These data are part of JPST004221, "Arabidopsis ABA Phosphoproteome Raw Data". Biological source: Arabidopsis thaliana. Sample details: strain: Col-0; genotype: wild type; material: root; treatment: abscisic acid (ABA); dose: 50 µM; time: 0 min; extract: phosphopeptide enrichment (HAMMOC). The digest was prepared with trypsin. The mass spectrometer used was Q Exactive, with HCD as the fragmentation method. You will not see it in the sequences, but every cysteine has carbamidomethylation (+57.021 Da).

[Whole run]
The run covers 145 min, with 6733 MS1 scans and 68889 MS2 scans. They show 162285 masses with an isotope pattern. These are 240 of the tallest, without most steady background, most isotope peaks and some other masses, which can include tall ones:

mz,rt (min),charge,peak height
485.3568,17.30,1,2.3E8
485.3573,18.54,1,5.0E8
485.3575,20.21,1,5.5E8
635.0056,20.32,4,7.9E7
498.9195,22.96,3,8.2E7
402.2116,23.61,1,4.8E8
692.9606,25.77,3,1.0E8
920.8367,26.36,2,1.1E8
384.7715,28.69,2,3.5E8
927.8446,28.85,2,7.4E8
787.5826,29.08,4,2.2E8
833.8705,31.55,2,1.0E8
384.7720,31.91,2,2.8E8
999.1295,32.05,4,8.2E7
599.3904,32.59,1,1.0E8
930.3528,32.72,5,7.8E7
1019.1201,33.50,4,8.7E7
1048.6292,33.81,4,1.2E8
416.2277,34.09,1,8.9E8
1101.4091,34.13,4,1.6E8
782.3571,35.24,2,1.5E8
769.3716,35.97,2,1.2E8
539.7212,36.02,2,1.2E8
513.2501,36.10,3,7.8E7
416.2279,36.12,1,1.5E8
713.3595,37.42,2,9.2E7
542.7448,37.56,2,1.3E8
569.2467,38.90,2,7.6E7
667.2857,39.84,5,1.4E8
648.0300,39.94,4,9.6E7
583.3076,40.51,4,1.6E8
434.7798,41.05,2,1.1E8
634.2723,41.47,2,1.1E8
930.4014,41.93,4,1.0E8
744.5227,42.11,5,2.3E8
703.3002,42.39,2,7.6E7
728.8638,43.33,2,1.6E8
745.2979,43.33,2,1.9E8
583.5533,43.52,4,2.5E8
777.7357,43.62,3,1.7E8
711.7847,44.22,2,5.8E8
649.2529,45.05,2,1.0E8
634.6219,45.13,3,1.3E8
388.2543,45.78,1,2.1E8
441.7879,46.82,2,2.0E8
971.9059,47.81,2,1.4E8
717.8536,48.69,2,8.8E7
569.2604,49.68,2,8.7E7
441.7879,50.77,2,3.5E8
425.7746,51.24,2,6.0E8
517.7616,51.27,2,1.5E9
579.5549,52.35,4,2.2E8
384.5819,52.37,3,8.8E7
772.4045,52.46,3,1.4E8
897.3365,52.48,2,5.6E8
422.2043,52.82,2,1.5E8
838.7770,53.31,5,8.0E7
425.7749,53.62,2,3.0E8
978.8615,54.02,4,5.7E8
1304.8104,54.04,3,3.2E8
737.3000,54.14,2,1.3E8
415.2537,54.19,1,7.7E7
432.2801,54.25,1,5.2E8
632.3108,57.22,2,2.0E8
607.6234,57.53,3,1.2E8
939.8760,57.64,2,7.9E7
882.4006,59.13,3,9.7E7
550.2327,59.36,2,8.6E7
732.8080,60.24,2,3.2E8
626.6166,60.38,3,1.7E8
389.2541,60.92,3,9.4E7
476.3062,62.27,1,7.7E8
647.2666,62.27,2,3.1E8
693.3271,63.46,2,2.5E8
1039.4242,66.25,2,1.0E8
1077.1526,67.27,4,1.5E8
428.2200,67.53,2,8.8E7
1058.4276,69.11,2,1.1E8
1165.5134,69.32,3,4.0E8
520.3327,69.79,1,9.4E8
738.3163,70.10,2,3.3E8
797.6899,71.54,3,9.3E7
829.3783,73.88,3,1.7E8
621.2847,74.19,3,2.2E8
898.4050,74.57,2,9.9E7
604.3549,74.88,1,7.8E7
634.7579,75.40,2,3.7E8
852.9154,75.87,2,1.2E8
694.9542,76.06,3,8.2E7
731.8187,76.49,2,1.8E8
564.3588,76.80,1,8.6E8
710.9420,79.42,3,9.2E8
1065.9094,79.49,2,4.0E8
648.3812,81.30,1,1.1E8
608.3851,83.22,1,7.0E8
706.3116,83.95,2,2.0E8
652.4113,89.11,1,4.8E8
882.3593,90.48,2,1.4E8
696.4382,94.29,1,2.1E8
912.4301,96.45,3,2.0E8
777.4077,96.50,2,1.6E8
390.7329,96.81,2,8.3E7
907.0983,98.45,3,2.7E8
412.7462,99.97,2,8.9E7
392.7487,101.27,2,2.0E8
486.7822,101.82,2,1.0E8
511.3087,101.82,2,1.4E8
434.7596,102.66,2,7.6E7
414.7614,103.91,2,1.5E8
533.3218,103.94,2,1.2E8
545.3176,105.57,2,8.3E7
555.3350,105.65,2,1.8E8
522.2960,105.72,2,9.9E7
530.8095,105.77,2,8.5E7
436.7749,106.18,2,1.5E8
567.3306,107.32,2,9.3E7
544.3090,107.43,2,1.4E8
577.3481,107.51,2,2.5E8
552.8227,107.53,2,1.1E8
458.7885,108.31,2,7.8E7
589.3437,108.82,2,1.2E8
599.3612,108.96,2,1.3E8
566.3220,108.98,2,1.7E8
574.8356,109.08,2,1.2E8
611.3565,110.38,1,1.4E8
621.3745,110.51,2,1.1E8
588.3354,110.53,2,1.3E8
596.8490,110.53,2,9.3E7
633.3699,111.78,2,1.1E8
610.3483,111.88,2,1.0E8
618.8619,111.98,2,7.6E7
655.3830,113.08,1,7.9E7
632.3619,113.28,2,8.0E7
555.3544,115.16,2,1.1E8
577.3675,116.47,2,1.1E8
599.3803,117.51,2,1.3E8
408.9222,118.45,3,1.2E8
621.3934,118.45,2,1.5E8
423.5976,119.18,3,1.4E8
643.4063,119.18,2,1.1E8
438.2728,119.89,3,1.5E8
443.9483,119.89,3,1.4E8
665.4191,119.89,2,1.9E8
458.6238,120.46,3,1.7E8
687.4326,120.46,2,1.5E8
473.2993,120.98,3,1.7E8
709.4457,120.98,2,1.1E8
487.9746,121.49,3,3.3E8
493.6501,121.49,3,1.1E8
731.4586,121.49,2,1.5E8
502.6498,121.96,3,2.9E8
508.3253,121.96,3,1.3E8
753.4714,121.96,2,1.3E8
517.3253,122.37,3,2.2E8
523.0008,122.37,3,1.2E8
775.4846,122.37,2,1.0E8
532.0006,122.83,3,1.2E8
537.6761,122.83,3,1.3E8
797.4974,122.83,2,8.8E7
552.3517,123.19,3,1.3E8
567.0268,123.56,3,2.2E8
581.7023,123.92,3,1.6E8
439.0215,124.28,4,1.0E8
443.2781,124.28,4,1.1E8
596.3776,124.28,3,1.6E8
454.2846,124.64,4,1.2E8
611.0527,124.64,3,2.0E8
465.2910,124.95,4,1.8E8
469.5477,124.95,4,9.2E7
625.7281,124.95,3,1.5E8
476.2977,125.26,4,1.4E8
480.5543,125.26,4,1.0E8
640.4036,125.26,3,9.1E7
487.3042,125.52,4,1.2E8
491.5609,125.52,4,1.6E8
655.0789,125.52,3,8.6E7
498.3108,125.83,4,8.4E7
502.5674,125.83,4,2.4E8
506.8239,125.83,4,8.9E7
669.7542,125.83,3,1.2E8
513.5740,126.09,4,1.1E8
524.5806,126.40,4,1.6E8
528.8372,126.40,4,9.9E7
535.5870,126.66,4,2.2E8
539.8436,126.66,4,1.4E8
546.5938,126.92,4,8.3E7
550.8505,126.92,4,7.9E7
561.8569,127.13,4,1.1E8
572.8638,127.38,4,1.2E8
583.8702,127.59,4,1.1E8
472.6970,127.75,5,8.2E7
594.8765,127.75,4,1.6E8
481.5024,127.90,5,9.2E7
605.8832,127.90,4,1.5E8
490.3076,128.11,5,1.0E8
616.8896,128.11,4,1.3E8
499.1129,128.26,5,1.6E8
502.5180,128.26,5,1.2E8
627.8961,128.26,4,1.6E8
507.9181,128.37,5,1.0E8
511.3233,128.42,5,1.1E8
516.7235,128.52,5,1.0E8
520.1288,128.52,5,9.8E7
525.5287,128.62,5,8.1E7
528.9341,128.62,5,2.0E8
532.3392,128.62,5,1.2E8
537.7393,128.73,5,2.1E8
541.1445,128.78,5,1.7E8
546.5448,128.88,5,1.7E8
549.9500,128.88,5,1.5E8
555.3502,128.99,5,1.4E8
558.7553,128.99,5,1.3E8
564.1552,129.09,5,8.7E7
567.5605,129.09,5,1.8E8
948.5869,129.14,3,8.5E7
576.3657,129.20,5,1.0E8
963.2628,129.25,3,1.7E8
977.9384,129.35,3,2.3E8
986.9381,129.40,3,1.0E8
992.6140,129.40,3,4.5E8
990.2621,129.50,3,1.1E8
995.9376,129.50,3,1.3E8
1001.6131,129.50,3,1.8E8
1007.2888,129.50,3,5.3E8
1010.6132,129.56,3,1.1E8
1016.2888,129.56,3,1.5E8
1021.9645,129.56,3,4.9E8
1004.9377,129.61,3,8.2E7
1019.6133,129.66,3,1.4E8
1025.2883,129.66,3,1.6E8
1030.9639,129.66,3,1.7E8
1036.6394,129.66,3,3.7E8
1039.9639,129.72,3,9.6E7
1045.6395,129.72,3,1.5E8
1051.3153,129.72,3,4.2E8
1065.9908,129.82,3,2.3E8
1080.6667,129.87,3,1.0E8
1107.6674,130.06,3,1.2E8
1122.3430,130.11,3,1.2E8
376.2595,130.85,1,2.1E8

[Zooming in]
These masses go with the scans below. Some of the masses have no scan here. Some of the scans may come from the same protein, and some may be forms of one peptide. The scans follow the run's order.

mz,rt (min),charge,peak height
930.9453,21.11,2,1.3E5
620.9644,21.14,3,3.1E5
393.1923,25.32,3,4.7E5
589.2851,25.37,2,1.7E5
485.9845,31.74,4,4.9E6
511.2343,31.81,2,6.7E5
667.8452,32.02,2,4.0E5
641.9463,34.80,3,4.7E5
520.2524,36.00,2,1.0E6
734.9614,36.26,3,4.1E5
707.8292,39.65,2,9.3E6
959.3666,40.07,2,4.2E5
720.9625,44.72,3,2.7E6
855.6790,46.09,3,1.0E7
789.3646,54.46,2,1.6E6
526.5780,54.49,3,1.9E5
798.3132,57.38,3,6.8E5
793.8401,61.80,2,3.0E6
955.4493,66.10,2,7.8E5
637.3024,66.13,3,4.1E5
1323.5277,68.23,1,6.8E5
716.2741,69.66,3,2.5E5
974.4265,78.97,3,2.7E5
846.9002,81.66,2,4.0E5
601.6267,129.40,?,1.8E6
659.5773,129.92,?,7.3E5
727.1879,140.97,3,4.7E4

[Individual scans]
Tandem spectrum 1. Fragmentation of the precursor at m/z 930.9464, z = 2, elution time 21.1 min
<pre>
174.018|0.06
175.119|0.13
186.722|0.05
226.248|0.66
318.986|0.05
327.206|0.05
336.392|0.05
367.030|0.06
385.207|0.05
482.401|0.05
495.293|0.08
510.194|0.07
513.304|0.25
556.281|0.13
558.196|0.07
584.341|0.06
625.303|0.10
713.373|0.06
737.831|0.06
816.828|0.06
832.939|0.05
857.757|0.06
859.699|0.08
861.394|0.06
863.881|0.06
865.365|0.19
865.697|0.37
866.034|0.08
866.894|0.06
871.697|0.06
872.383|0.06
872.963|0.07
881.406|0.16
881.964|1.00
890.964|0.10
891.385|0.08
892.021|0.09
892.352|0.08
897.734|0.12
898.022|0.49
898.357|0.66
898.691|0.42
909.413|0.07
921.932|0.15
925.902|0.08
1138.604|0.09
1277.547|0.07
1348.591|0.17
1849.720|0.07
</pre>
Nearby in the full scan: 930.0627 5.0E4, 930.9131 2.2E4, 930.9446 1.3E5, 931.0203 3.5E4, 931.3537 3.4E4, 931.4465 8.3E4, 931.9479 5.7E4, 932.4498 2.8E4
Putative peptide: VGQRDS[Phospho]PAKEEAPPATK
Reliability: 0.90
Protein: Probable sphingolipid transporter spinster homolog 1 (At5g65687, Q6NMN6)
Peak annotations: y5-18 495.293, y5 513.304, b5 556.281, y6 584.341, b6-98 625.303, y7 713.373, y16^2 881.406, precursor-98^2 881.964, b8 891.385, precursor-18^2 921.932, y11 1138.604, b11 1277.547, b12 1348.591

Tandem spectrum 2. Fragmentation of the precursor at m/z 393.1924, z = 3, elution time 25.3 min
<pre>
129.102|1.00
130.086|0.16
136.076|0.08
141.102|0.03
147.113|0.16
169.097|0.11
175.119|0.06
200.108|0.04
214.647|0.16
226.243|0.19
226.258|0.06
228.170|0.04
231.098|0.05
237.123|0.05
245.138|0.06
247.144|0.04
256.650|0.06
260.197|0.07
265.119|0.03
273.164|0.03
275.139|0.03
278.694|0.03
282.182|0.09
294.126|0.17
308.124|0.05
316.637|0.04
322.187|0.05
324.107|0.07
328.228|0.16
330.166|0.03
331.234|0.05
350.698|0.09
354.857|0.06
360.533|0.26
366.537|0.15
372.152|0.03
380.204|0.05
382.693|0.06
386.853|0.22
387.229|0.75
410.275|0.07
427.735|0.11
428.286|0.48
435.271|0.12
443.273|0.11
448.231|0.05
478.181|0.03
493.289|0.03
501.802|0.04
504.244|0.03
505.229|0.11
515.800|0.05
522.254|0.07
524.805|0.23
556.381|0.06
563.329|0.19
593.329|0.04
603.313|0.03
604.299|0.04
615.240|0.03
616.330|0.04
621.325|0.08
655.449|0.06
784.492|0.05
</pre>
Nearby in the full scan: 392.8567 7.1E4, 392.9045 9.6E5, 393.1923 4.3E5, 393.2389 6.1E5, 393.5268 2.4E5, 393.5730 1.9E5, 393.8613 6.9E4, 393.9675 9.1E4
Putative peptide: RS[Phospho]PGHQLFR
Reliability: 0.99
Protein: hypothetical protein (At1g75400, A0A178WAT0)
Peak annotations: y1 175.119, b5^2 308.124, y2 322.187, b2 324.107, y5^2 350.698, precursor-98^3 360.533, b6^2 372.152, b4-98 380.204, y7^2 427.735, y3 435.271, b4 478.181, y4 563.329, b5 615.240
Another precursor seems to contribute: KYTEVKPALK (3+), giving y1 147.113, y2 260.197, y3 331.234, y4 428.286, b4 522.254, y5 556.381, b5 621.325, y6 655.449, y7 784.492

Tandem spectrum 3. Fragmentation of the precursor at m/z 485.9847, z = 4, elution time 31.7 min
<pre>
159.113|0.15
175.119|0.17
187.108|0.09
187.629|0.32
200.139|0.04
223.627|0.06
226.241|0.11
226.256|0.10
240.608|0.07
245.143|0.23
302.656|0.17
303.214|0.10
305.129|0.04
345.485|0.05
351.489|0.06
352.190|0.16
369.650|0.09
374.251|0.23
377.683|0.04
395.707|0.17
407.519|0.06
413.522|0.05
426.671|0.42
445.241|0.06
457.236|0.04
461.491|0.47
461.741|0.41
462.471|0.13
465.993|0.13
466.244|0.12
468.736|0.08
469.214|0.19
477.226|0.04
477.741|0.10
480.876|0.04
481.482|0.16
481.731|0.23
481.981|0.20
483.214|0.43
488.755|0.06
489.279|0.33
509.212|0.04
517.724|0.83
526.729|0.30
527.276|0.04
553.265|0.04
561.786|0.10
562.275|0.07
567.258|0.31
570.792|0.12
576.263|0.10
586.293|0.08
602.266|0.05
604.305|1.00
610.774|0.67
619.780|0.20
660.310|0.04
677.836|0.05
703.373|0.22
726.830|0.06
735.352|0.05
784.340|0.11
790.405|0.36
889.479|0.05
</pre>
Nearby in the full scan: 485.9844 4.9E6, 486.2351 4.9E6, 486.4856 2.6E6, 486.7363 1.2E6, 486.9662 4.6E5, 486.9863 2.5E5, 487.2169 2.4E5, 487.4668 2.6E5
Putative peptide: AS[Phospho]GCEKEIAVIVDINSR
Reliability: 0.60
Alternative assignments: something unlisted (0.40)
Protein: Benzoyl-CoA reductase subunit C, putative (DUF630 and DUF632) (At2g34670, F4IIU2), if the peptide is right
Peak annotations: y1 175.119, y4^2 245.143, y5^2 302.656, y6^2 352.190, precursor-98^4 461.491, precursor-98^4 13C 461.741, precursor-18^4 481.482, precursor-17^4 481.731, precursor-17^4 13C 481.981, y4 489.279, b11-98^2 570.792, y5-18 586.293, y5 604.305, b11-18^2 610.774, b11^2 619.780, b12-18^2 660.310, b13-98^2 677.836, y6 703.373, b13^2 726.830

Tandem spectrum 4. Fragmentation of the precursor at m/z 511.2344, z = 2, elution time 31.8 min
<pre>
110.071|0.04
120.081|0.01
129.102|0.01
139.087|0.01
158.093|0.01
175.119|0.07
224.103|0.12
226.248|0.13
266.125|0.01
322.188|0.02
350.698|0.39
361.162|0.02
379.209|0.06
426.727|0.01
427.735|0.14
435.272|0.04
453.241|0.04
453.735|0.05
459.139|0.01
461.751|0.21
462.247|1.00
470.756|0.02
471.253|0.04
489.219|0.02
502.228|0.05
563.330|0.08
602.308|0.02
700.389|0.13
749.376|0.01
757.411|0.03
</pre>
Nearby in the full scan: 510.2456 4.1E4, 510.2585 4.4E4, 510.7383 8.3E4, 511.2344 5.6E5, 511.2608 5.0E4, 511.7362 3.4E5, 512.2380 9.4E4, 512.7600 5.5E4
Against scan 2, the neutral mass is about 156.10 Da lighter. Recurring here: that scan's y1, y2, y3, y4, y5^2 and y7^2. Shifted by that mass: scan 2's b5 to 459.139 (b4 here).
Putative peptide: S[Phospho]PGHQLFR
Reliability: 0.99
Protein: hypothetical protein (At1g75400, A0A178WAT0)
Peak annotations: Imm-H 110.071, Imm-F 120.081, y1-17 158.093, y1 175.119, b3-98 224.103, int HQ 266.125, y2 322.188, y5^2 350.698, b4-98 361.162, y6^2 379.209, y7^2 427.735, y3 435.272, b4 459.139, precursor-98^2 462.247, b5-98 489.219, precursor-18^2 502.228, y4 563.330, b6-98 602.308, y5 700.389, b7-98 749.376, y6 757.411

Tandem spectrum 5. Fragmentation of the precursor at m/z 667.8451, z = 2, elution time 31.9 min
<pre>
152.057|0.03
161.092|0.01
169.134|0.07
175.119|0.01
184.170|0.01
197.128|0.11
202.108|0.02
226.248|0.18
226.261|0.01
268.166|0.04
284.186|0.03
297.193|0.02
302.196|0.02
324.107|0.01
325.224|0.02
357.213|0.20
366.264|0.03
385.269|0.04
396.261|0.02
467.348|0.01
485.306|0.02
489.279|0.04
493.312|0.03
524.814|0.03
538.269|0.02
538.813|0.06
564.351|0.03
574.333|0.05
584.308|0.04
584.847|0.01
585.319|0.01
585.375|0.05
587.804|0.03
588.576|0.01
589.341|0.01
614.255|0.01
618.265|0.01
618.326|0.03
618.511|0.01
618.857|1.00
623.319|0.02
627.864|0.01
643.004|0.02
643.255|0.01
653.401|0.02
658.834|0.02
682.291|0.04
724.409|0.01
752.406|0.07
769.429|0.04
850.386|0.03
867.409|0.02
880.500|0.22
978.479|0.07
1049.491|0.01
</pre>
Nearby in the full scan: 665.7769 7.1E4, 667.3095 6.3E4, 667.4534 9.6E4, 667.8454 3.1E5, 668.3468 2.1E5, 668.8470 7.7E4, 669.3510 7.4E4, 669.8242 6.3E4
Putative peptide: S[Phospho]RLSSAPAKPVAA
Reliability: 0.99
Protein: Small ribosomal subunit protein eS6y (RPS6B, P51430)
Peak annotations: y2 161.092, int PV-28 169.134, int PV 197.128, int PVA 268.166, int PAK 297.193, b2 324.107, int KPV 325.224, y4 357.213, int AKPV 396.261, y5 485.306, b10-98^2 489.279, int PAKPV 493.312, b10^2 538.269, b11-98^2 538.813, int PAKPVA 564.351, b12-98^2 574.333, b11^2 587.804, precursor-98^2 618.857, b12^2 623.319, y7 653.401, precursor-18^2 658.834, b6 682.291, b8-98 752.406, b8 850.386, b9-98 880.500, b9 978.479

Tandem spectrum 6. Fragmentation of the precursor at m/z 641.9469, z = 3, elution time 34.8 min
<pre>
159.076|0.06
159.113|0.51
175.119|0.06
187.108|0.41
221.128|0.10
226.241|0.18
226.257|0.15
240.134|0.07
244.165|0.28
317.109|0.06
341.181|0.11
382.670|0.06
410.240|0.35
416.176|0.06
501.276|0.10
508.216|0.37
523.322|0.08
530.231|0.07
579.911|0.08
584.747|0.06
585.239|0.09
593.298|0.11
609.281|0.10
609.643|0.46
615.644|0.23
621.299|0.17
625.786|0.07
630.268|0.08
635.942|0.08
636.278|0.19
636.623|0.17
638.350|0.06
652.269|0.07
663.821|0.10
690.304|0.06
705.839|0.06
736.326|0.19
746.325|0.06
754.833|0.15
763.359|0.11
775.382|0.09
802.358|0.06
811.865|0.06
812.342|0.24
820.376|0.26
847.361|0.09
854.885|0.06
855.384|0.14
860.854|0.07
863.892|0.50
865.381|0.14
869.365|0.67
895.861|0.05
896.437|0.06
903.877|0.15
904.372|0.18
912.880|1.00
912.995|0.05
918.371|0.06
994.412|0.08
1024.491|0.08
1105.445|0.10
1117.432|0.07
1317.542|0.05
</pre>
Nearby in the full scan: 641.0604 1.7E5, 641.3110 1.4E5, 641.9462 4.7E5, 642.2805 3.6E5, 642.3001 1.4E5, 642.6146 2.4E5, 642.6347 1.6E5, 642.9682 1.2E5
Putative peptide: VSNDEEKQEEDLPS[Phospho]PK
Reliability: 0.99
Protein: ABC transporter C family member 7 (ABCC7, Q9LK62)
Peak annotations: a2 159.113, b2 187.108, y2 244.165, int SND 317.109, y4-98 410.240, b4 416.176, y4 508.216, y5-98 523.322, b9^2 530.231, y14^3 579.911, precursor-98^3 609.281, y5 621.299, y10^2 625.786, precursor-18^3 635.942, y6-98 638.350, b11^2 652.269, y11^2 690.304, y12-98^2 705.839, y6 736.326, y12^2 754.833, y13-98^2 763.359, b7 802.358, y13^2 812.342, y14-98^2 820.376, y7-18 847.361, y14-17^2 860.854, y15-98^2 863.892, y14^2 869.365, y8-98 896.437, y15-18^2 903.877, y15-17^2 904.372, y15^2 912.880, y8 994.412, y9-98 1024.491, y9-17 1105.445

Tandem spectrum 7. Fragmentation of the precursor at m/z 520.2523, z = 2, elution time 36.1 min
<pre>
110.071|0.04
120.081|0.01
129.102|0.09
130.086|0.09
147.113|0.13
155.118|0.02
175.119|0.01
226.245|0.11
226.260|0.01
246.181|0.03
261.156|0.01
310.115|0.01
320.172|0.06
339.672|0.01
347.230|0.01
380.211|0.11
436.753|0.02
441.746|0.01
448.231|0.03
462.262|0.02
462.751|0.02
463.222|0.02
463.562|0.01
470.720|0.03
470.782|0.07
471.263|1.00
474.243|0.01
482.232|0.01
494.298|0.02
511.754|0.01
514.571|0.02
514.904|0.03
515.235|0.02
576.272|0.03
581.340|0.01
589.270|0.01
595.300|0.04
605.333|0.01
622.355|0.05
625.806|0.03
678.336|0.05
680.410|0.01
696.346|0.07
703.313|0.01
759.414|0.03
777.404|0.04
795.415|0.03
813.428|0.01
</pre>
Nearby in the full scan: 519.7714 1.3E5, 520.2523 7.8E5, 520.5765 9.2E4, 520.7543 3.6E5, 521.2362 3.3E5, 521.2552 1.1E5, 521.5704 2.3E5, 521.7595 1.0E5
Putative peptide: S[Phospho]IHQFTVK
Reliability: 0.99
Protein: a variant or close relative of Protein HUA2-LIKE 3 (HULK3, F4IZM8)
Peak annotations: Imm-H 110.071, Imm-F 120.081, y1-18 129.102, y1-17 130.086, y1 147.113, y2 246.181, b3-98 320.172, y3 347.230, y6^2 380.211, y7^2 436.753, b4-98 448.231, precursor-98^2 471.263, y4 494.298, b5-98 595.300, y5-17 605.333, y5 622.355, b6-98 696.346, y6 759.414, b7-98 795.415

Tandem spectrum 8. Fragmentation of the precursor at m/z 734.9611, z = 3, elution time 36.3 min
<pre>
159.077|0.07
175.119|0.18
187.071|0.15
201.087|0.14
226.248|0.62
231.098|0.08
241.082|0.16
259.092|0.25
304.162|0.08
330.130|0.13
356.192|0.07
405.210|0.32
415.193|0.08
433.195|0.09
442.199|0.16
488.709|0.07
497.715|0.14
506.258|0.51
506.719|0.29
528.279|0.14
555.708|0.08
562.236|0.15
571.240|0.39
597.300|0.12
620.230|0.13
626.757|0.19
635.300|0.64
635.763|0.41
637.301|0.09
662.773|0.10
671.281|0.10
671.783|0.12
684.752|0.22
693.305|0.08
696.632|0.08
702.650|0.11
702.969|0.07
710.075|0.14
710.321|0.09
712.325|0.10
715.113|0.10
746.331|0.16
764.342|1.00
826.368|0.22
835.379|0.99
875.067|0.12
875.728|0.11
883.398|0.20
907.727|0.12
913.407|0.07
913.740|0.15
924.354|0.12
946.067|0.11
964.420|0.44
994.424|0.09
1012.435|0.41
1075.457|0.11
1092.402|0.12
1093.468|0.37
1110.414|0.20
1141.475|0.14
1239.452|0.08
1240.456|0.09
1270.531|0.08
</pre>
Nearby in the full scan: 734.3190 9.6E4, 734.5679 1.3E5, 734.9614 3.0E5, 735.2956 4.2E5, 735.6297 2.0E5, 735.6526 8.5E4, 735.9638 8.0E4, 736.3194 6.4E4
Putative peptide: EREIS[Phospho]GGDGEEEAEETTER
Reliability: 0.98
Protein: Homeobox-leucine zipper protein HAT22 (HAT22, P46604)
Peak annotations: int GE-28 159.077, y1 175.119, int GE 187.071, int EA 201.087, int ET 231.098, int EE-18 241.082, int EE 259.092, y2 304.162, int EEA 330.130, y3 405.210, b3 415.193, b9-98^2 442.199, y4 506.258, b10-98^2 506.719, b4 528.279, b10^2 555.708, b11-98^2 571.240, b5-98 597.300, b11^2 620.230, y5 635.300, b12-98^2 635.763, b13-98^2 671.281, b13-98^2 13C 671.783, b12^2 684.752, y6-18 746.331, y6 764.342, b8-98 826.368, y7 835.379, b9-98 883.398, b8 924.354, y8 964.420, b10-98 1012.435, y9-18 1075.457, b10-18 1092.402, y9 1093.468, b10 1110.414, b11-98 1141.475, b11 1239.452, b11 13C 1240.456

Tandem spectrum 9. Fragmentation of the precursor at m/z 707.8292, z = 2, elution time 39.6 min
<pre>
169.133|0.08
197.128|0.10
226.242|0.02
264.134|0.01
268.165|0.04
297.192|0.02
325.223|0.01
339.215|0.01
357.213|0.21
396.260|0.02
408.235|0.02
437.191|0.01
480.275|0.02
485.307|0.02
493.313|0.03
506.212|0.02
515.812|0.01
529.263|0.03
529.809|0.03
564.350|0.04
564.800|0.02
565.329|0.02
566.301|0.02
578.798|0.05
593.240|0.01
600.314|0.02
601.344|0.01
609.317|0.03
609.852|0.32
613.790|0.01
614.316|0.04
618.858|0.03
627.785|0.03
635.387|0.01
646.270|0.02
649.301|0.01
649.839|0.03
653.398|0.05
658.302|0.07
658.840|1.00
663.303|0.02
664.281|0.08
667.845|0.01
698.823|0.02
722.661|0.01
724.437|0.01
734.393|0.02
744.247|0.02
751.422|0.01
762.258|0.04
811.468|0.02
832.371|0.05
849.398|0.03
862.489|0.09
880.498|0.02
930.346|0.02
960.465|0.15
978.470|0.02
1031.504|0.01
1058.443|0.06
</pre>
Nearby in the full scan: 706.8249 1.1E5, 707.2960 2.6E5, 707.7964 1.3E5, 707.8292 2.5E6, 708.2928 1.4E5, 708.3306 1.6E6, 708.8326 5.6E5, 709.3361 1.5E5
Relative to scan 5, this peptide measures about 79.97 Da heavier. Recurring here: that scan's y4, y5 and y7. Shifted by that mass, divided by the ion's charge: that scan's b6 to 762.258, b8 to 930.346, b9 to 1058.443, b11^2 to 627.785, b12^2 to 663.303.
Putative peptide: S[Phospho]RLS[Phospho]SAPAKPVAA
Reliability: 0.98
Protein: Small ribosomal subunit protein eS6y (RPS6B, P51430)
Peak annotations: int PV-28 169.133, int PV 197.128, int PVA 268.165, int PAK 297.192, int KPV 325.223, b3-98 339.215, y4 357.213, int AKPV 396.260, b3 437.191, y5 485.307, int PAKPV 493.313, b4-98 506.212, b10-98^2 529.263, int PAKPVA 564.350, b11-98^2 578.798, b5-98 593.240, b12-98^2 614.316, b11^2 627.785, y7 653.398, precursor-98^2 658.840, b12^2 663.303, b6-98 664.281, precursor-18^2 698.823, y8 724.437, b6-18 744.247, b6 762.258, y9 811.468, b8-98 832.371, b8 930.346, b9-98 960.465, y10 978.470, b9 1058.443

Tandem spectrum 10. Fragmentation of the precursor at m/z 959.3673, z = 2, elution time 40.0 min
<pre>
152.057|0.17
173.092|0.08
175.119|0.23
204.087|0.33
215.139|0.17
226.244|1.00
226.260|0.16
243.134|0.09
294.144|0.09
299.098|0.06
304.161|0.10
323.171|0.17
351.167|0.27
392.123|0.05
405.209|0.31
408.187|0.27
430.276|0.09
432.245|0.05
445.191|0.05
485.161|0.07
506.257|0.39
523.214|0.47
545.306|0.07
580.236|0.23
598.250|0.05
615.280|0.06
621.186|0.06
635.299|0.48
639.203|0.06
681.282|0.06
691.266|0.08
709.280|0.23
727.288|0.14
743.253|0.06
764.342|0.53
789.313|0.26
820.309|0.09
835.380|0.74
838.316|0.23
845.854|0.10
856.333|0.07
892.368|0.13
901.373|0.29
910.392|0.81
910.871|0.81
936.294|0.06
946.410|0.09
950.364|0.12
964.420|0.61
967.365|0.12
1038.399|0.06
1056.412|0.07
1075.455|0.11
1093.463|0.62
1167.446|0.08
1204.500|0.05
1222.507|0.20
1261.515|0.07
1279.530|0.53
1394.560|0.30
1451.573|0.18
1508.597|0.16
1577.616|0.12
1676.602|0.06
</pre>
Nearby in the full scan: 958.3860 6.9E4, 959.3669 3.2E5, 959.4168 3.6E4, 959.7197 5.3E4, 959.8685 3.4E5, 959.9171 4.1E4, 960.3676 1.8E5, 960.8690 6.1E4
Against scan 8, the neutral mass is about 285.14 Da lighter. Shared peaks include that scan's y2, y3, y4, y5, y6, y7, y8 and y9. Moved by the same mass: that scan's b4 to 243.134 (b2 here), b8 to 639.203 (b6 here).
Putative peptide: EIS[Phospho]GGDGEEEAEETTER
Reliability: 0.99
Protein: Homeobox-leucine zipper protein HAT22 (HAT22, P46604)
Peak annotations: y1 175.119, a2 215.139, b2 243.134, y2 304.161, b3-18 392.123, y3 405.209, y4 506.257, b7-98 598.250, b6-18 621.186, y5 635.299, b6 639.203, b8-98 727.288, y6 764.342, y15-98^2 789.313, y7 835.380, y16-98^2 845.854, b9-98 856.333, b9-18 936.294, y8-18 946.410, precursor-18^2 950.364, y8 964.420, b11-98 1056.412, y9-18 1075.455, y9 1093.463, y10-18 1204.500, y10 1222.507, y11-18 1261.515, y11 1279.530, y12 1394.560, y13 1451.573, y14 1508.597, y15-98 1577.616

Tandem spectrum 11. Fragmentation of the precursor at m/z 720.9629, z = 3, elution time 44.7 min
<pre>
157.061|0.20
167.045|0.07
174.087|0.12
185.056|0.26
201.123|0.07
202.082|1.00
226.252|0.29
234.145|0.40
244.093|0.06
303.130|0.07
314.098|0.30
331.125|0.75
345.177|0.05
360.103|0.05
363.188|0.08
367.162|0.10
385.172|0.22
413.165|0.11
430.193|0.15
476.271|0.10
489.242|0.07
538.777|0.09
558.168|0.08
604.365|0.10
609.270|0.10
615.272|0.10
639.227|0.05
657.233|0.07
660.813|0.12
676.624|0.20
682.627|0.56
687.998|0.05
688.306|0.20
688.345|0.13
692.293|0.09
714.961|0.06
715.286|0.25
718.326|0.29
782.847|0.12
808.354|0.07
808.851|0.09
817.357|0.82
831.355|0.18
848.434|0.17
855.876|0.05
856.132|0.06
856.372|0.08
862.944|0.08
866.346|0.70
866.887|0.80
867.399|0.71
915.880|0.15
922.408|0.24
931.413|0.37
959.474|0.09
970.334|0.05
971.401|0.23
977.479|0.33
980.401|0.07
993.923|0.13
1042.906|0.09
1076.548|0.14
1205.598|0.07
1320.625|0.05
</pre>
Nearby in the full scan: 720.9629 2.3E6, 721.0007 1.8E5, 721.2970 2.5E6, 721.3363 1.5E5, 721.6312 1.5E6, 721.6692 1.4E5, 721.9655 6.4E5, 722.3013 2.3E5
Putative peptide: SNEVS[Phospho]EDDEVEEDKLESK
Reliability: 0.99
Protein: Probable sphingolipid transporter spinster homolog 1 (At5g65687, Q6NMN6)
Peak annotations: a2 174.087, b2-17 185.056, b2 202.082, y2 234.145, int NE 244.093, a3 303.130, b3-17 314.098, b3 331.125, y3-18 345.177, int EDD 360.103, y3 363.188, b4-17 413.165, b4 430.193, y4 476.271, y8^2 489.242, y9^2 538.777, y5 604.365, y11^2 660.813, precursor-98^3 688.306, precursor-18^3 714.961, precursor-17^3 715.286, y12^2 718.326, y13^2 782.847, y14-98^2 817.357, y7 848.434, y14^2 866.346, y15-98^2 866.887, y15^2 915.880, y16-98^2 931.413, y8-18 959.474, y16-18^2 971.401, y8 977.479, y16^2 980.401, y9 1076.548, y10 1205.598, y11 1320.625

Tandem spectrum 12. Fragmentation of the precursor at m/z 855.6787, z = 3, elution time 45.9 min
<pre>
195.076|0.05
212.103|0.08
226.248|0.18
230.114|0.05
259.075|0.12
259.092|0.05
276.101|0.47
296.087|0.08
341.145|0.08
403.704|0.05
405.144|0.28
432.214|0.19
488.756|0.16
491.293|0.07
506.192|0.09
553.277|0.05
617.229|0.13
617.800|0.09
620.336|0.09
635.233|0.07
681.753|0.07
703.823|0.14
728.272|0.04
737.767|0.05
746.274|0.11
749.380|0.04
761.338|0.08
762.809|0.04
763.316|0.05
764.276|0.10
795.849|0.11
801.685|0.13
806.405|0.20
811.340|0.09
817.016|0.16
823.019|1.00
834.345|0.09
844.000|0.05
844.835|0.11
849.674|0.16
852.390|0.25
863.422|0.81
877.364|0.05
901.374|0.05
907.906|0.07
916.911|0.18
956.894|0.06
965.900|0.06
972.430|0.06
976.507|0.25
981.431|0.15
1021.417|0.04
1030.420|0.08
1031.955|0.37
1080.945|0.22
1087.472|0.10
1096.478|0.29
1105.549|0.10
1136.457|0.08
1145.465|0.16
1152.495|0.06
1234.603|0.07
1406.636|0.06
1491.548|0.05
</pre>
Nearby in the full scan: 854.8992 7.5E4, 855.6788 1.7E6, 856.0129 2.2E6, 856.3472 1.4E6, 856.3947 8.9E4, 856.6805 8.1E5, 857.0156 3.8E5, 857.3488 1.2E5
Putative peptide: M[Oxidation]QETEELS[Phospho]DGDEEIGGEESTKR
Reliability: 0.99
Protein: hypothetical protein (AT9943_LOCUS5020, A0A7G2E4G7)
Peak annotations: b2-64 212.103, b2-17 259.075, int EE 259.092, b2 276.101, b3-64 341.145, y7^2 403.704, b3 405.144, y8^2 432.214, y9^2 488.756, y4 491.293, b4 506.192, y10^2 553.277, b5-18 617.229, y11^2 617.800, y5 620.336, b5 635.233, y13^2 703.823, y6 749.380, y14^2 761.338, b6 764.276, y15-98^2 795.849, y7 806.405, precursor-98^3 823.019, precursor-64^3 834.345, y15^2 844.835, precursor-18^3 849.674, y16-98^2 852.390, y8 863.422, b7 877.364, y16^2 901.374, y17-98^2 916.911, y17-18^2 956.894, y17^2 965.900, y9 976.507, y18-98^2 981.431, y18-18^2 1021.417, y18^2 1030.420, y19-98^2 1031.955, y19^2 1080.945, y20-98^2 1096.478, y10 1105.549, y20-18^2 1136.457, y20^2 1145.465, y13 1406.636, b13-98 1491.548

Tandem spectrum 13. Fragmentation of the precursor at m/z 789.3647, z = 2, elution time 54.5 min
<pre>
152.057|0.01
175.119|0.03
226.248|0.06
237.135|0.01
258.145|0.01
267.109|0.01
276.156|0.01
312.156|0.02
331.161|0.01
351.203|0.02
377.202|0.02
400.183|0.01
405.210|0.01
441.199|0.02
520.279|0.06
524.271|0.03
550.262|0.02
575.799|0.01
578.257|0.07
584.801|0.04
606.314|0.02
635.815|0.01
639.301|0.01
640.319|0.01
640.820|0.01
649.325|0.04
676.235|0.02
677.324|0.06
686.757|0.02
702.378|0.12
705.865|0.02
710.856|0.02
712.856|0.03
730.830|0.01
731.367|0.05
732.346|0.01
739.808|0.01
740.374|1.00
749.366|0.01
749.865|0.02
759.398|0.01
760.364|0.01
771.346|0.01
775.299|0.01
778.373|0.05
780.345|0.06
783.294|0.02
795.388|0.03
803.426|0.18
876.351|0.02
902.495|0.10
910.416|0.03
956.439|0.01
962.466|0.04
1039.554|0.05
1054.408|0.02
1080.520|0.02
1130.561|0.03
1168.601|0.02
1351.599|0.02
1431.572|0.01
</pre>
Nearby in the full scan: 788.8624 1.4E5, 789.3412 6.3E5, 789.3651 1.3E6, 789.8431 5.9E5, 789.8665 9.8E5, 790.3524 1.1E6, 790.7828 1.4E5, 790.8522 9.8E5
Putative peptide: S[Phospho]LEEHVTPSITER
Reliability: 0.99
Protein: Protein HUA2-LIKE 3 (HULK3, F4IZM8)
Peak annotations: y1 175.119, int HV 237.135, int EH 267.109, b3-98 312.156, y3 405.210, b4-98 441.199, y9^2 520.279, y10-18^2 575.799, b5-98 578.257, y10^2 584.801, y11-18^2 640.319, y11-18^2 13C 640.820, y11^2 649.325, b5 676.235, b6-98 677.324, y6 702.378, y12^2 705.865, precursor-98^2 740.374, b6 775.299, b7-98 778.373, y7 803.426, b7 876.351, y8 902.495, b9-98 962.466, y9 1039.554, y10 1168.601

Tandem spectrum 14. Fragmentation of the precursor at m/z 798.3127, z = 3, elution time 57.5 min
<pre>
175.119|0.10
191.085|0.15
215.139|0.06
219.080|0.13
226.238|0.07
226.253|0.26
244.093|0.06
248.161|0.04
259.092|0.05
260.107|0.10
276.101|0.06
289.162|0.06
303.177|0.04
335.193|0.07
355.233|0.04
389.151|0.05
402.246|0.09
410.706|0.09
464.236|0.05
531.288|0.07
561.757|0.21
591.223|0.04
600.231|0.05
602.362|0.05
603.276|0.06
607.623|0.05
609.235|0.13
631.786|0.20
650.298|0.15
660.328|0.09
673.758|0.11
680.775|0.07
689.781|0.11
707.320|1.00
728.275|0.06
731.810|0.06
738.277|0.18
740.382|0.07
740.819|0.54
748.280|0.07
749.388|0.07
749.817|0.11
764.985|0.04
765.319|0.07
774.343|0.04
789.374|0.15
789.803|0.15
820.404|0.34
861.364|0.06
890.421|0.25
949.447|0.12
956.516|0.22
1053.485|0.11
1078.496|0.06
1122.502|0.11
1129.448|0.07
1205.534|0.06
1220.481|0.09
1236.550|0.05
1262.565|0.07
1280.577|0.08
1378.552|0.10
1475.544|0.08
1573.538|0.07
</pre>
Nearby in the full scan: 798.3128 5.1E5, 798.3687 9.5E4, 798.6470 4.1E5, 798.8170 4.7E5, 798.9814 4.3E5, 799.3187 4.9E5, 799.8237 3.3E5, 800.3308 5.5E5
Putative peptide: MQETEELS[Phospho]DGDEEIGGEESTK
Reliability: 0.99
Protein: hypothetical protein (AT9943_LOCUS5020, A0A7G2E4G7)
Peak annotations: int GGE 244.093, y2 248.161, b2 260.107, y3 335.193, b3 389.151, y8^2 410.706, y4 464.236, y6 650.298, y7 707.320, b6 748.280, y15-98^2 774.343, y8 820.404, b7 861.364, y9 949.447, y10 1078.496, b13-98 1475.544, b13 1573.538

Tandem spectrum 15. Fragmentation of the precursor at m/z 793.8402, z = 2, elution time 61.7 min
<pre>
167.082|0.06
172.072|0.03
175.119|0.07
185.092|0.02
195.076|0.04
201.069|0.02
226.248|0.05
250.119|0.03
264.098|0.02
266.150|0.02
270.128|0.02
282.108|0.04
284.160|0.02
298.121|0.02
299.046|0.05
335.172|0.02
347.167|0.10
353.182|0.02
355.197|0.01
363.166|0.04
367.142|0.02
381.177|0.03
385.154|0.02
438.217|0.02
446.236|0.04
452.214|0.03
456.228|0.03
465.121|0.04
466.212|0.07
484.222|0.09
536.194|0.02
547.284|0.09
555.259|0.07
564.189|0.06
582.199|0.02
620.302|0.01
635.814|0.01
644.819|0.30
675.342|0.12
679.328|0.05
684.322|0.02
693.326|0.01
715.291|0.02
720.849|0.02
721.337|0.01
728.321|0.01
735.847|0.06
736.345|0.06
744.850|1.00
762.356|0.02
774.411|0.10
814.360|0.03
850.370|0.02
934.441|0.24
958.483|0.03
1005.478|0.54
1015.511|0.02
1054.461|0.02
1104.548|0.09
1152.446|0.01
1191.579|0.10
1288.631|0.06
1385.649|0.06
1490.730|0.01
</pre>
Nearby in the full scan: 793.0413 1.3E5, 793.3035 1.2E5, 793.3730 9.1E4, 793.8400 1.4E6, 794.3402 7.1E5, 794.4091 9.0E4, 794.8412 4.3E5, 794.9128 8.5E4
Putative peptide: MS[Phospho]PSVACVQTVGDR
Reliability: 0.99
Protein: Protein HUA2-LIKE 3 (HULK3, F4IZM8)
Peak annotations: int PS-18 167.082, y1 175.119, int PS 185.092, b2-98 201.069, int PSV-18 266.150, int PSV 284.160, b3-98 298.121, b2 299.046, y3 347.167, int PSVA 355.197, b4-98 385.154, y4 446.236, b4-18 465.121, b5-98 484.222, y5 547.284, b6-98 555.259, b5-18 564.189, b5 582.199, y12-18^2 635.814, y12^2 644.819, y6 675.342, y13-98^2 679.328, b7-98 715.291, y13^2 728.321, precursor-98^2 744.850, y7 774.411, b8-98 814.360, y8 934.441, y9 1005.478, y10 1104.548, y11 1191.579, y12 1288.631

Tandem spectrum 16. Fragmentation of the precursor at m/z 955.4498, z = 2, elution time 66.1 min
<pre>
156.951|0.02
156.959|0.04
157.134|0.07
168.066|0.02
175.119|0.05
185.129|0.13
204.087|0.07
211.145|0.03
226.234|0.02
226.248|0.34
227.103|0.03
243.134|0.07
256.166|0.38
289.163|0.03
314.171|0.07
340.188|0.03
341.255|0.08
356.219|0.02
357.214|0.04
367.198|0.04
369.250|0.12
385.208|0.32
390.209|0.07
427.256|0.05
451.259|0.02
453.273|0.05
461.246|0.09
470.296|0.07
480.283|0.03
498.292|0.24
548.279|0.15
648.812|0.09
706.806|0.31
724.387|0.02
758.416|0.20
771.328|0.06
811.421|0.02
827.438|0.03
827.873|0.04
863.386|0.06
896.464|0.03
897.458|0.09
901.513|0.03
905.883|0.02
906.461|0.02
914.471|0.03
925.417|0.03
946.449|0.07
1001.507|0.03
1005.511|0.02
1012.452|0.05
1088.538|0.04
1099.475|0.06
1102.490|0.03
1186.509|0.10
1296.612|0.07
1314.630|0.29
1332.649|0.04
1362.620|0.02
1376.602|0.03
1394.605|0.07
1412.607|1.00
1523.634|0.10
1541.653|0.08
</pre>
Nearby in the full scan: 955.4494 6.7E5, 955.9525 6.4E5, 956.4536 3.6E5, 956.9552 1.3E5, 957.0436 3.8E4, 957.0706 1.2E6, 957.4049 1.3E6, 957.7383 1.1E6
Putative peptide: IAALEPESSSS[Phospho]PISATNR
Reliability: 0.98
Protein: Interactor of constitutive active ROPs 3 (ICR3, Q9LSS5)
Peak annotations: a2 157.134, y1 175.119, b2 185.129, int PI 211.145, int EP 227.103, int LE 243.134, b3 256.166, y2 289.163, int ALE 314.171, int LEP 340.188, a4 341.255, b4 369.250, int AALE 385.208, y3 390.209, y4 461.246, a5 470.296, b5-18 480.283, b5 498.292, y5 548.279, y13^2 706.806, b7 724.387, y7 758.416, y14^2 771.328, b8 811.421, y8-98 827.438, y15^2 827.873, y16^2 863.386, precursor-98^2 906.461, y9-98 914.471, y8 925.417, precursor-18^2 946.449, y10-98 1001.507, y9 1012.452, y11-98 1088.538, y10 1099.475, y11 1186.509, y13-98 1314.630, b13 1362.620, y13-18 1394.605, y13 1412.607, y14-18 1523.634, y14 1541.653

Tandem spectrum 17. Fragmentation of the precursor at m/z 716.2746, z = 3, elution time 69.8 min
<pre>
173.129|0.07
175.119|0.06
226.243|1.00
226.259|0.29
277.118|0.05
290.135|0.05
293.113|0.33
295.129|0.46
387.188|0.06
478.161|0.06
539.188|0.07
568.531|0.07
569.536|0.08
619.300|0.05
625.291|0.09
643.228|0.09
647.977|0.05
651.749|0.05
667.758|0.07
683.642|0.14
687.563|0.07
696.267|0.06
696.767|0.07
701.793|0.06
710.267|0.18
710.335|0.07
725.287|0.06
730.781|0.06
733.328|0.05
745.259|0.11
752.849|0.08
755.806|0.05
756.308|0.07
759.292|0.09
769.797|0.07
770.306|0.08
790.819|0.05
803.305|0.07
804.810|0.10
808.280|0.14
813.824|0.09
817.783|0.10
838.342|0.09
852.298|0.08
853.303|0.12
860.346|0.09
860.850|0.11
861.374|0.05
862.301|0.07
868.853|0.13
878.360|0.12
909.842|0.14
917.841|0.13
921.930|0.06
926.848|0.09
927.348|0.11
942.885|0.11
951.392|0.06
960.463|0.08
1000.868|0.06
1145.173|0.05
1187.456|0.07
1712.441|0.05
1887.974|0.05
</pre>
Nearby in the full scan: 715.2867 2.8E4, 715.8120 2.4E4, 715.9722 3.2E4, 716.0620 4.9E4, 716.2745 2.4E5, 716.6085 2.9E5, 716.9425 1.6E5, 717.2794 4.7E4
Putative peptide: not identified

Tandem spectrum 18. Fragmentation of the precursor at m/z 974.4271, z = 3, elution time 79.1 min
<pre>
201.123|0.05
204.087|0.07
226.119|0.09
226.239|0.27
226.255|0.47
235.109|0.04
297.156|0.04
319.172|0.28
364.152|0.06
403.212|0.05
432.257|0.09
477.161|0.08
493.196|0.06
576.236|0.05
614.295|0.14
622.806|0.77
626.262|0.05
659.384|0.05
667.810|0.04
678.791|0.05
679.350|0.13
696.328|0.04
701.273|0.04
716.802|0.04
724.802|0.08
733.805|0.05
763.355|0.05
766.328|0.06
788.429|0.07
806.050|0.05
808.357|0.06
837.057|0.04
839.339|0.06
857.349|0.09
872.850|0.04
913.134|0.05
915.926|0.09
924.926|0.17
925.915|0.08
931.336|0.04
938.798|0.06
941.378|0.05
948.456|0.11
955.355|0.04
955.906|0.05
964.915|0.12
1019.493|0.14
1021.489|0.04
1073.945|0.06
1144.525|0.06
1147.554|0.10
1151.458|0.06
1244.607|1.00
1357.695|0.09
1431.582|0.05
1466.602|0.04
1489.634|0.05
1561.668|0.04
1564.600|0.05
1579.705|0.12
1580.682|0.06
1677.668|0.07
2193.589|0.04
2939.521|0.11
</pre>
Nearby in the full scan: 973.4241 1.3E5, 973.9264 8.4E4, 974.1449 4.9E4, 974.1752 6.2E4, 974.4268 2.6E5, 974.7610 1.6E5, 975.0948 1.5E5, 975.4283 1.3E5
Putative peptide: YAEETTAGS[Phospho]SGNTSQLPQACENLIGSR
Reliability: 0.35
Alternative assignments: YAEETTAGSS[Phospho]GNTSQLPQACENLIGSR (0.35); YAEETTAGSSGNT[Phospho]SQLPQACENLIGSR (0.15); YAEETTAGSSGNTS[Phospho]QLPQACENLIGSR (0.05)
These differ only in where the modification sits.
Protein: Protein HUA2-LIKE 3 (HULK3, F4IZM8)
Peak annotations (first sequence): int PQ 226.119, b2 235.109, int PQA 297.156, y3 319.172, b3 364.152, y4 432.257, b4 493.196, b5-18 576.236, y11-17^2 614.295, y11^2 622.806, y6 659.384, y12^2 679.350, b7 766.328, y7 788.429, y8 948.456, y9 1019.493, y10 1147.554, y11 1244.607, y12 1357.695, b15-98 1466.602, b16 1677.668

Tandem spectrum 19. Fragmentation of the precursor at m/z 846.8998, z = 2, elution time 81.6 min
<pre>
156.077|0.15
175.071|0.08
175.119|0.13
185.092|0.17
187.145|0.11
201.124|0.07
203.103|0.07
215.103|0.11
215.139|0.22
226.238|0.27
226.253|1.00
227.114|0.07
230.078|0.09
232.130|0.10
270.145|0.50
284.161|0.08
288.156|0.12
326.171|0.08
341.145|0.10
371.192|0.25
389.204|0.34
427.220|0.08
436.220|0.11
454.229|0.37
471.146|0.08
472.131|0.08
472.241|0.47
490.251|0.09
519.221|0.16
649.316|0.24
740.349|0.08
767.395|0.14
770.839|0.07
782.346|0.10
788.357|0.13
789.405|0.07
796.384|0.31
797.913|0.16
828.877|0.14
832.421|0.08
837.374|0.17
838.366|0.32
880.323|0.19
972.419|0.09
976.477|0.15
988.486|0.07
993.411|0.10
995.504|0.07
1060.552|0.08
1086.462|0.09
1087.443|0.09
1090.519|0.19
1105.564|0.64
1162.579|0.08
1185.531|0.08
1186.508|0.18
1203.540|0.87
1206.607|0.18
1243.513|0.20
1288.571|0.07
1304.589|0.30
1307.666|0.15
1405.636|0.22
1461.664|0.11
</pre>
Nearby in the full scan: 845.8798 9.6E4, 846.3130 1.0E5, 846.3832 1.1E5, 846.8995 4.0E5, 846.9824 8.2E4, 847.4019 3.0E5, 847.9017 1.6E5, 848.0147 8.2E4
Putative peptide: SSITTPLLHQS[Phospho]TDNV
Reliability: 0.85
Alternative assignments: SSITTPLLHQST[Phospho]DNV (0.15)
These differ only in where the modification sits.
Protein: Protein WALLS ARE THIN 1 (WAT1, Q94AP3)
Peak annotations (first sequence): b2 175.071, int TT-18 185.092, int IT-28 187.145, int SI 201.124, int TT 203.103, y2-17 215.103, int IT 215.139, int DN 230.078, y2 232.130, b3-18 270.145, b3 288.156, b4-18 371.192, b4 389.204, b5-18 472.241, b5 490.251, y7-98 782.346, b14^2 788.357, precursor-98^2 797.913, y7 880.323, y8 993.411, y10-98 1105.564, y10-18 1185.531, y10-17 1186.508, y10 1203.540, y11-98 1206.607, y11 1304.589, y12-98 1307.666, y12 1405.636, b13 1461.664

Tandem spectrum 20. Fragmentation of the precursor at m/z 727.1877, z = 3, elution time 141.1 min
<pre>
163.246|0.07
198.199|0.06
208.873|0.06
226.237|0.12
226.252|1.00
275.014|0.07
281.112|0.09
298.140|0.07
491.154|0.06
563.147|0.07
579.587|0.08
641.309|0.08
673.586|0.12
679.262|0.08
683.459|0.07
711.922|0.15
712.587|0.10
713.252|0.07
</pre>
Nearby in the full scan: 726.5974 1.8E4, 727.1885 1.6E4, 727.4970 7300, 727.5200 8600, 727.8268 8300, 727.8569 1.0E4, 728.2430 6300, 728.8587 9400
Putative peptide: no confident match

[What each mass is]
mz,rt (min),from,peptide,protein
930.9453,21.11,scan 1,VGQRDS[Phospho]PAKEEAPPATK,At5g65687
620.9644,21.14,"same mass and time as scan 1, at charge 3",VGQRDS[Phospho]PAKEEAPPATK,At5g65687
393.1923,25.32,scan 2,RS[Phospho]PGHQLFR,hypothetical protein (A0A178WAT0)
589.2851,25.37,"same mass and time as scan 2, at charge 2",RS[Phospho]PGHQLFR,hypothetical protein (A0A178WAT0)
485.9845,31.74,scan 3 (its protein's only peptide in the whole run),AS[Phospho]GCEKEIAVIVDINSR (uncertain),"Benzoyl-CoA reductase subunit C, putative (DUF630 and DUF632) (F4IIU2), if the peptide is right (rests on one peptide)"
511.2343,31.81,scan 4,S[Phospho]PGHQLFR,hypothetical protein (A0A178WAT0)
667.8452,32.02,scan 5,S[Phospho]RLSSAPAKPVAA,RPS6B
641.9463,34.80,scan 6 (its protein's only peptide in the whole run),VSNDEEKQEEDLPS[Phospho]PK,ABCC7 (rests on one peptide)
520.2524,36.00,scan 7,S[Phospho]IHQFTVK,a variant or close relative of HULK3
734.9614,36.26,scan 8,EREIS[Phospho]GGDGEEEAEETTER,HAT22
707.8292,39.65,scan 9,S[Phospho]RLS[Phospho]SAPAKPVAA,RPS6B
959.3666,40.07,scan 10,EIS[Phospho]GGDGEEEAEETTER,HAT22
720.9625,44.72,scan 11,SNEVS[Phospho]EDDEVEEDKLESK,At5g65687
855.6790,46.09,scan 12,M[Oxidation]QETEELS[Phospho]DGDEEIGGEESTKR,hypothetical protein (A0A7G2E4G7)
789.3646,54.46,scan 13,S[Phospho]LEEHVTPSITER,HULK3
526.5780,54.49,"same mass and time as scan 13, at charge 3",S[Phospho]LEEHVTPSITER,HULK3
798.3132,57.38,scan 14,MQETEELS[Phospho]DGDEEIGGEESTK,hypothetical protein (A0A7G2E4G7)
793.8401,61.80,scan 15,MS[Phospho]PSVACVQTVGDR,HULK3
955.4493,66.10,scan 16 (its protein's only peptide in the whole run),IAALEPESSSS[Phospho]PISATNR,ICR3 (rests on one peptide)
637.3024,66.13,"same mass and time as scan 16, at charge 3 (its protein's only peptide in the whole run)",IAALEPESSSS[Phospho]PISATNR,ICR3 (rests on one peptide)
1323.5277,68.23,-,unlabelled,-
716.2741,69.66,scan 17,unlabelled,-
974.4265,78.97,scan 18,YAEETTAGS[Phospho]SGNTSQLPQACENLIGSR (site uncertain),HULK3
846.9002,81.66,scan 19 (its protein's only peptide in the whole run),SSITTPLLHQS[Phospho]TDNV (site uncertain),WAT1 (rests on one peptide)
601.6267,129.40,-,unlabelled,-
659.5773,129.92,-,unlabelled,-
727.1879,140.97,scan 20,unlabelled,-

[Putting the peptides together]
- Scans 1 and 11: 2 peptides of Probable sphingolipid transporter spinster homolog 1 (At5g65687, Q6NMN6). These scans cover residues 4-20 and 468-485 of its 492 residues.
- Scans 2 and 4: 2 peptides of hypothetical protein (At1g75400, A0A178WAT0). These scans cover residues 175-183 of its 455 residues.
- Scans 7, 13, 15 and 18: 4 peptides of Protein HUA2-LIKE 3 (HULK3, F4IZM8) or of its close relatives.
- Scans 8 and 10: 2 peptides of Homeobox-leucine zipper protein HAT22 (HAT22, P46604). These scans cover residues 88-106 of its 278 residues.
- Scans 12 and 14: 2 peptides of hypothetical protein (AT9943_LOCUS5020, A0A7G2E4G7). These scans cover residues 298-319 of its 906 residues.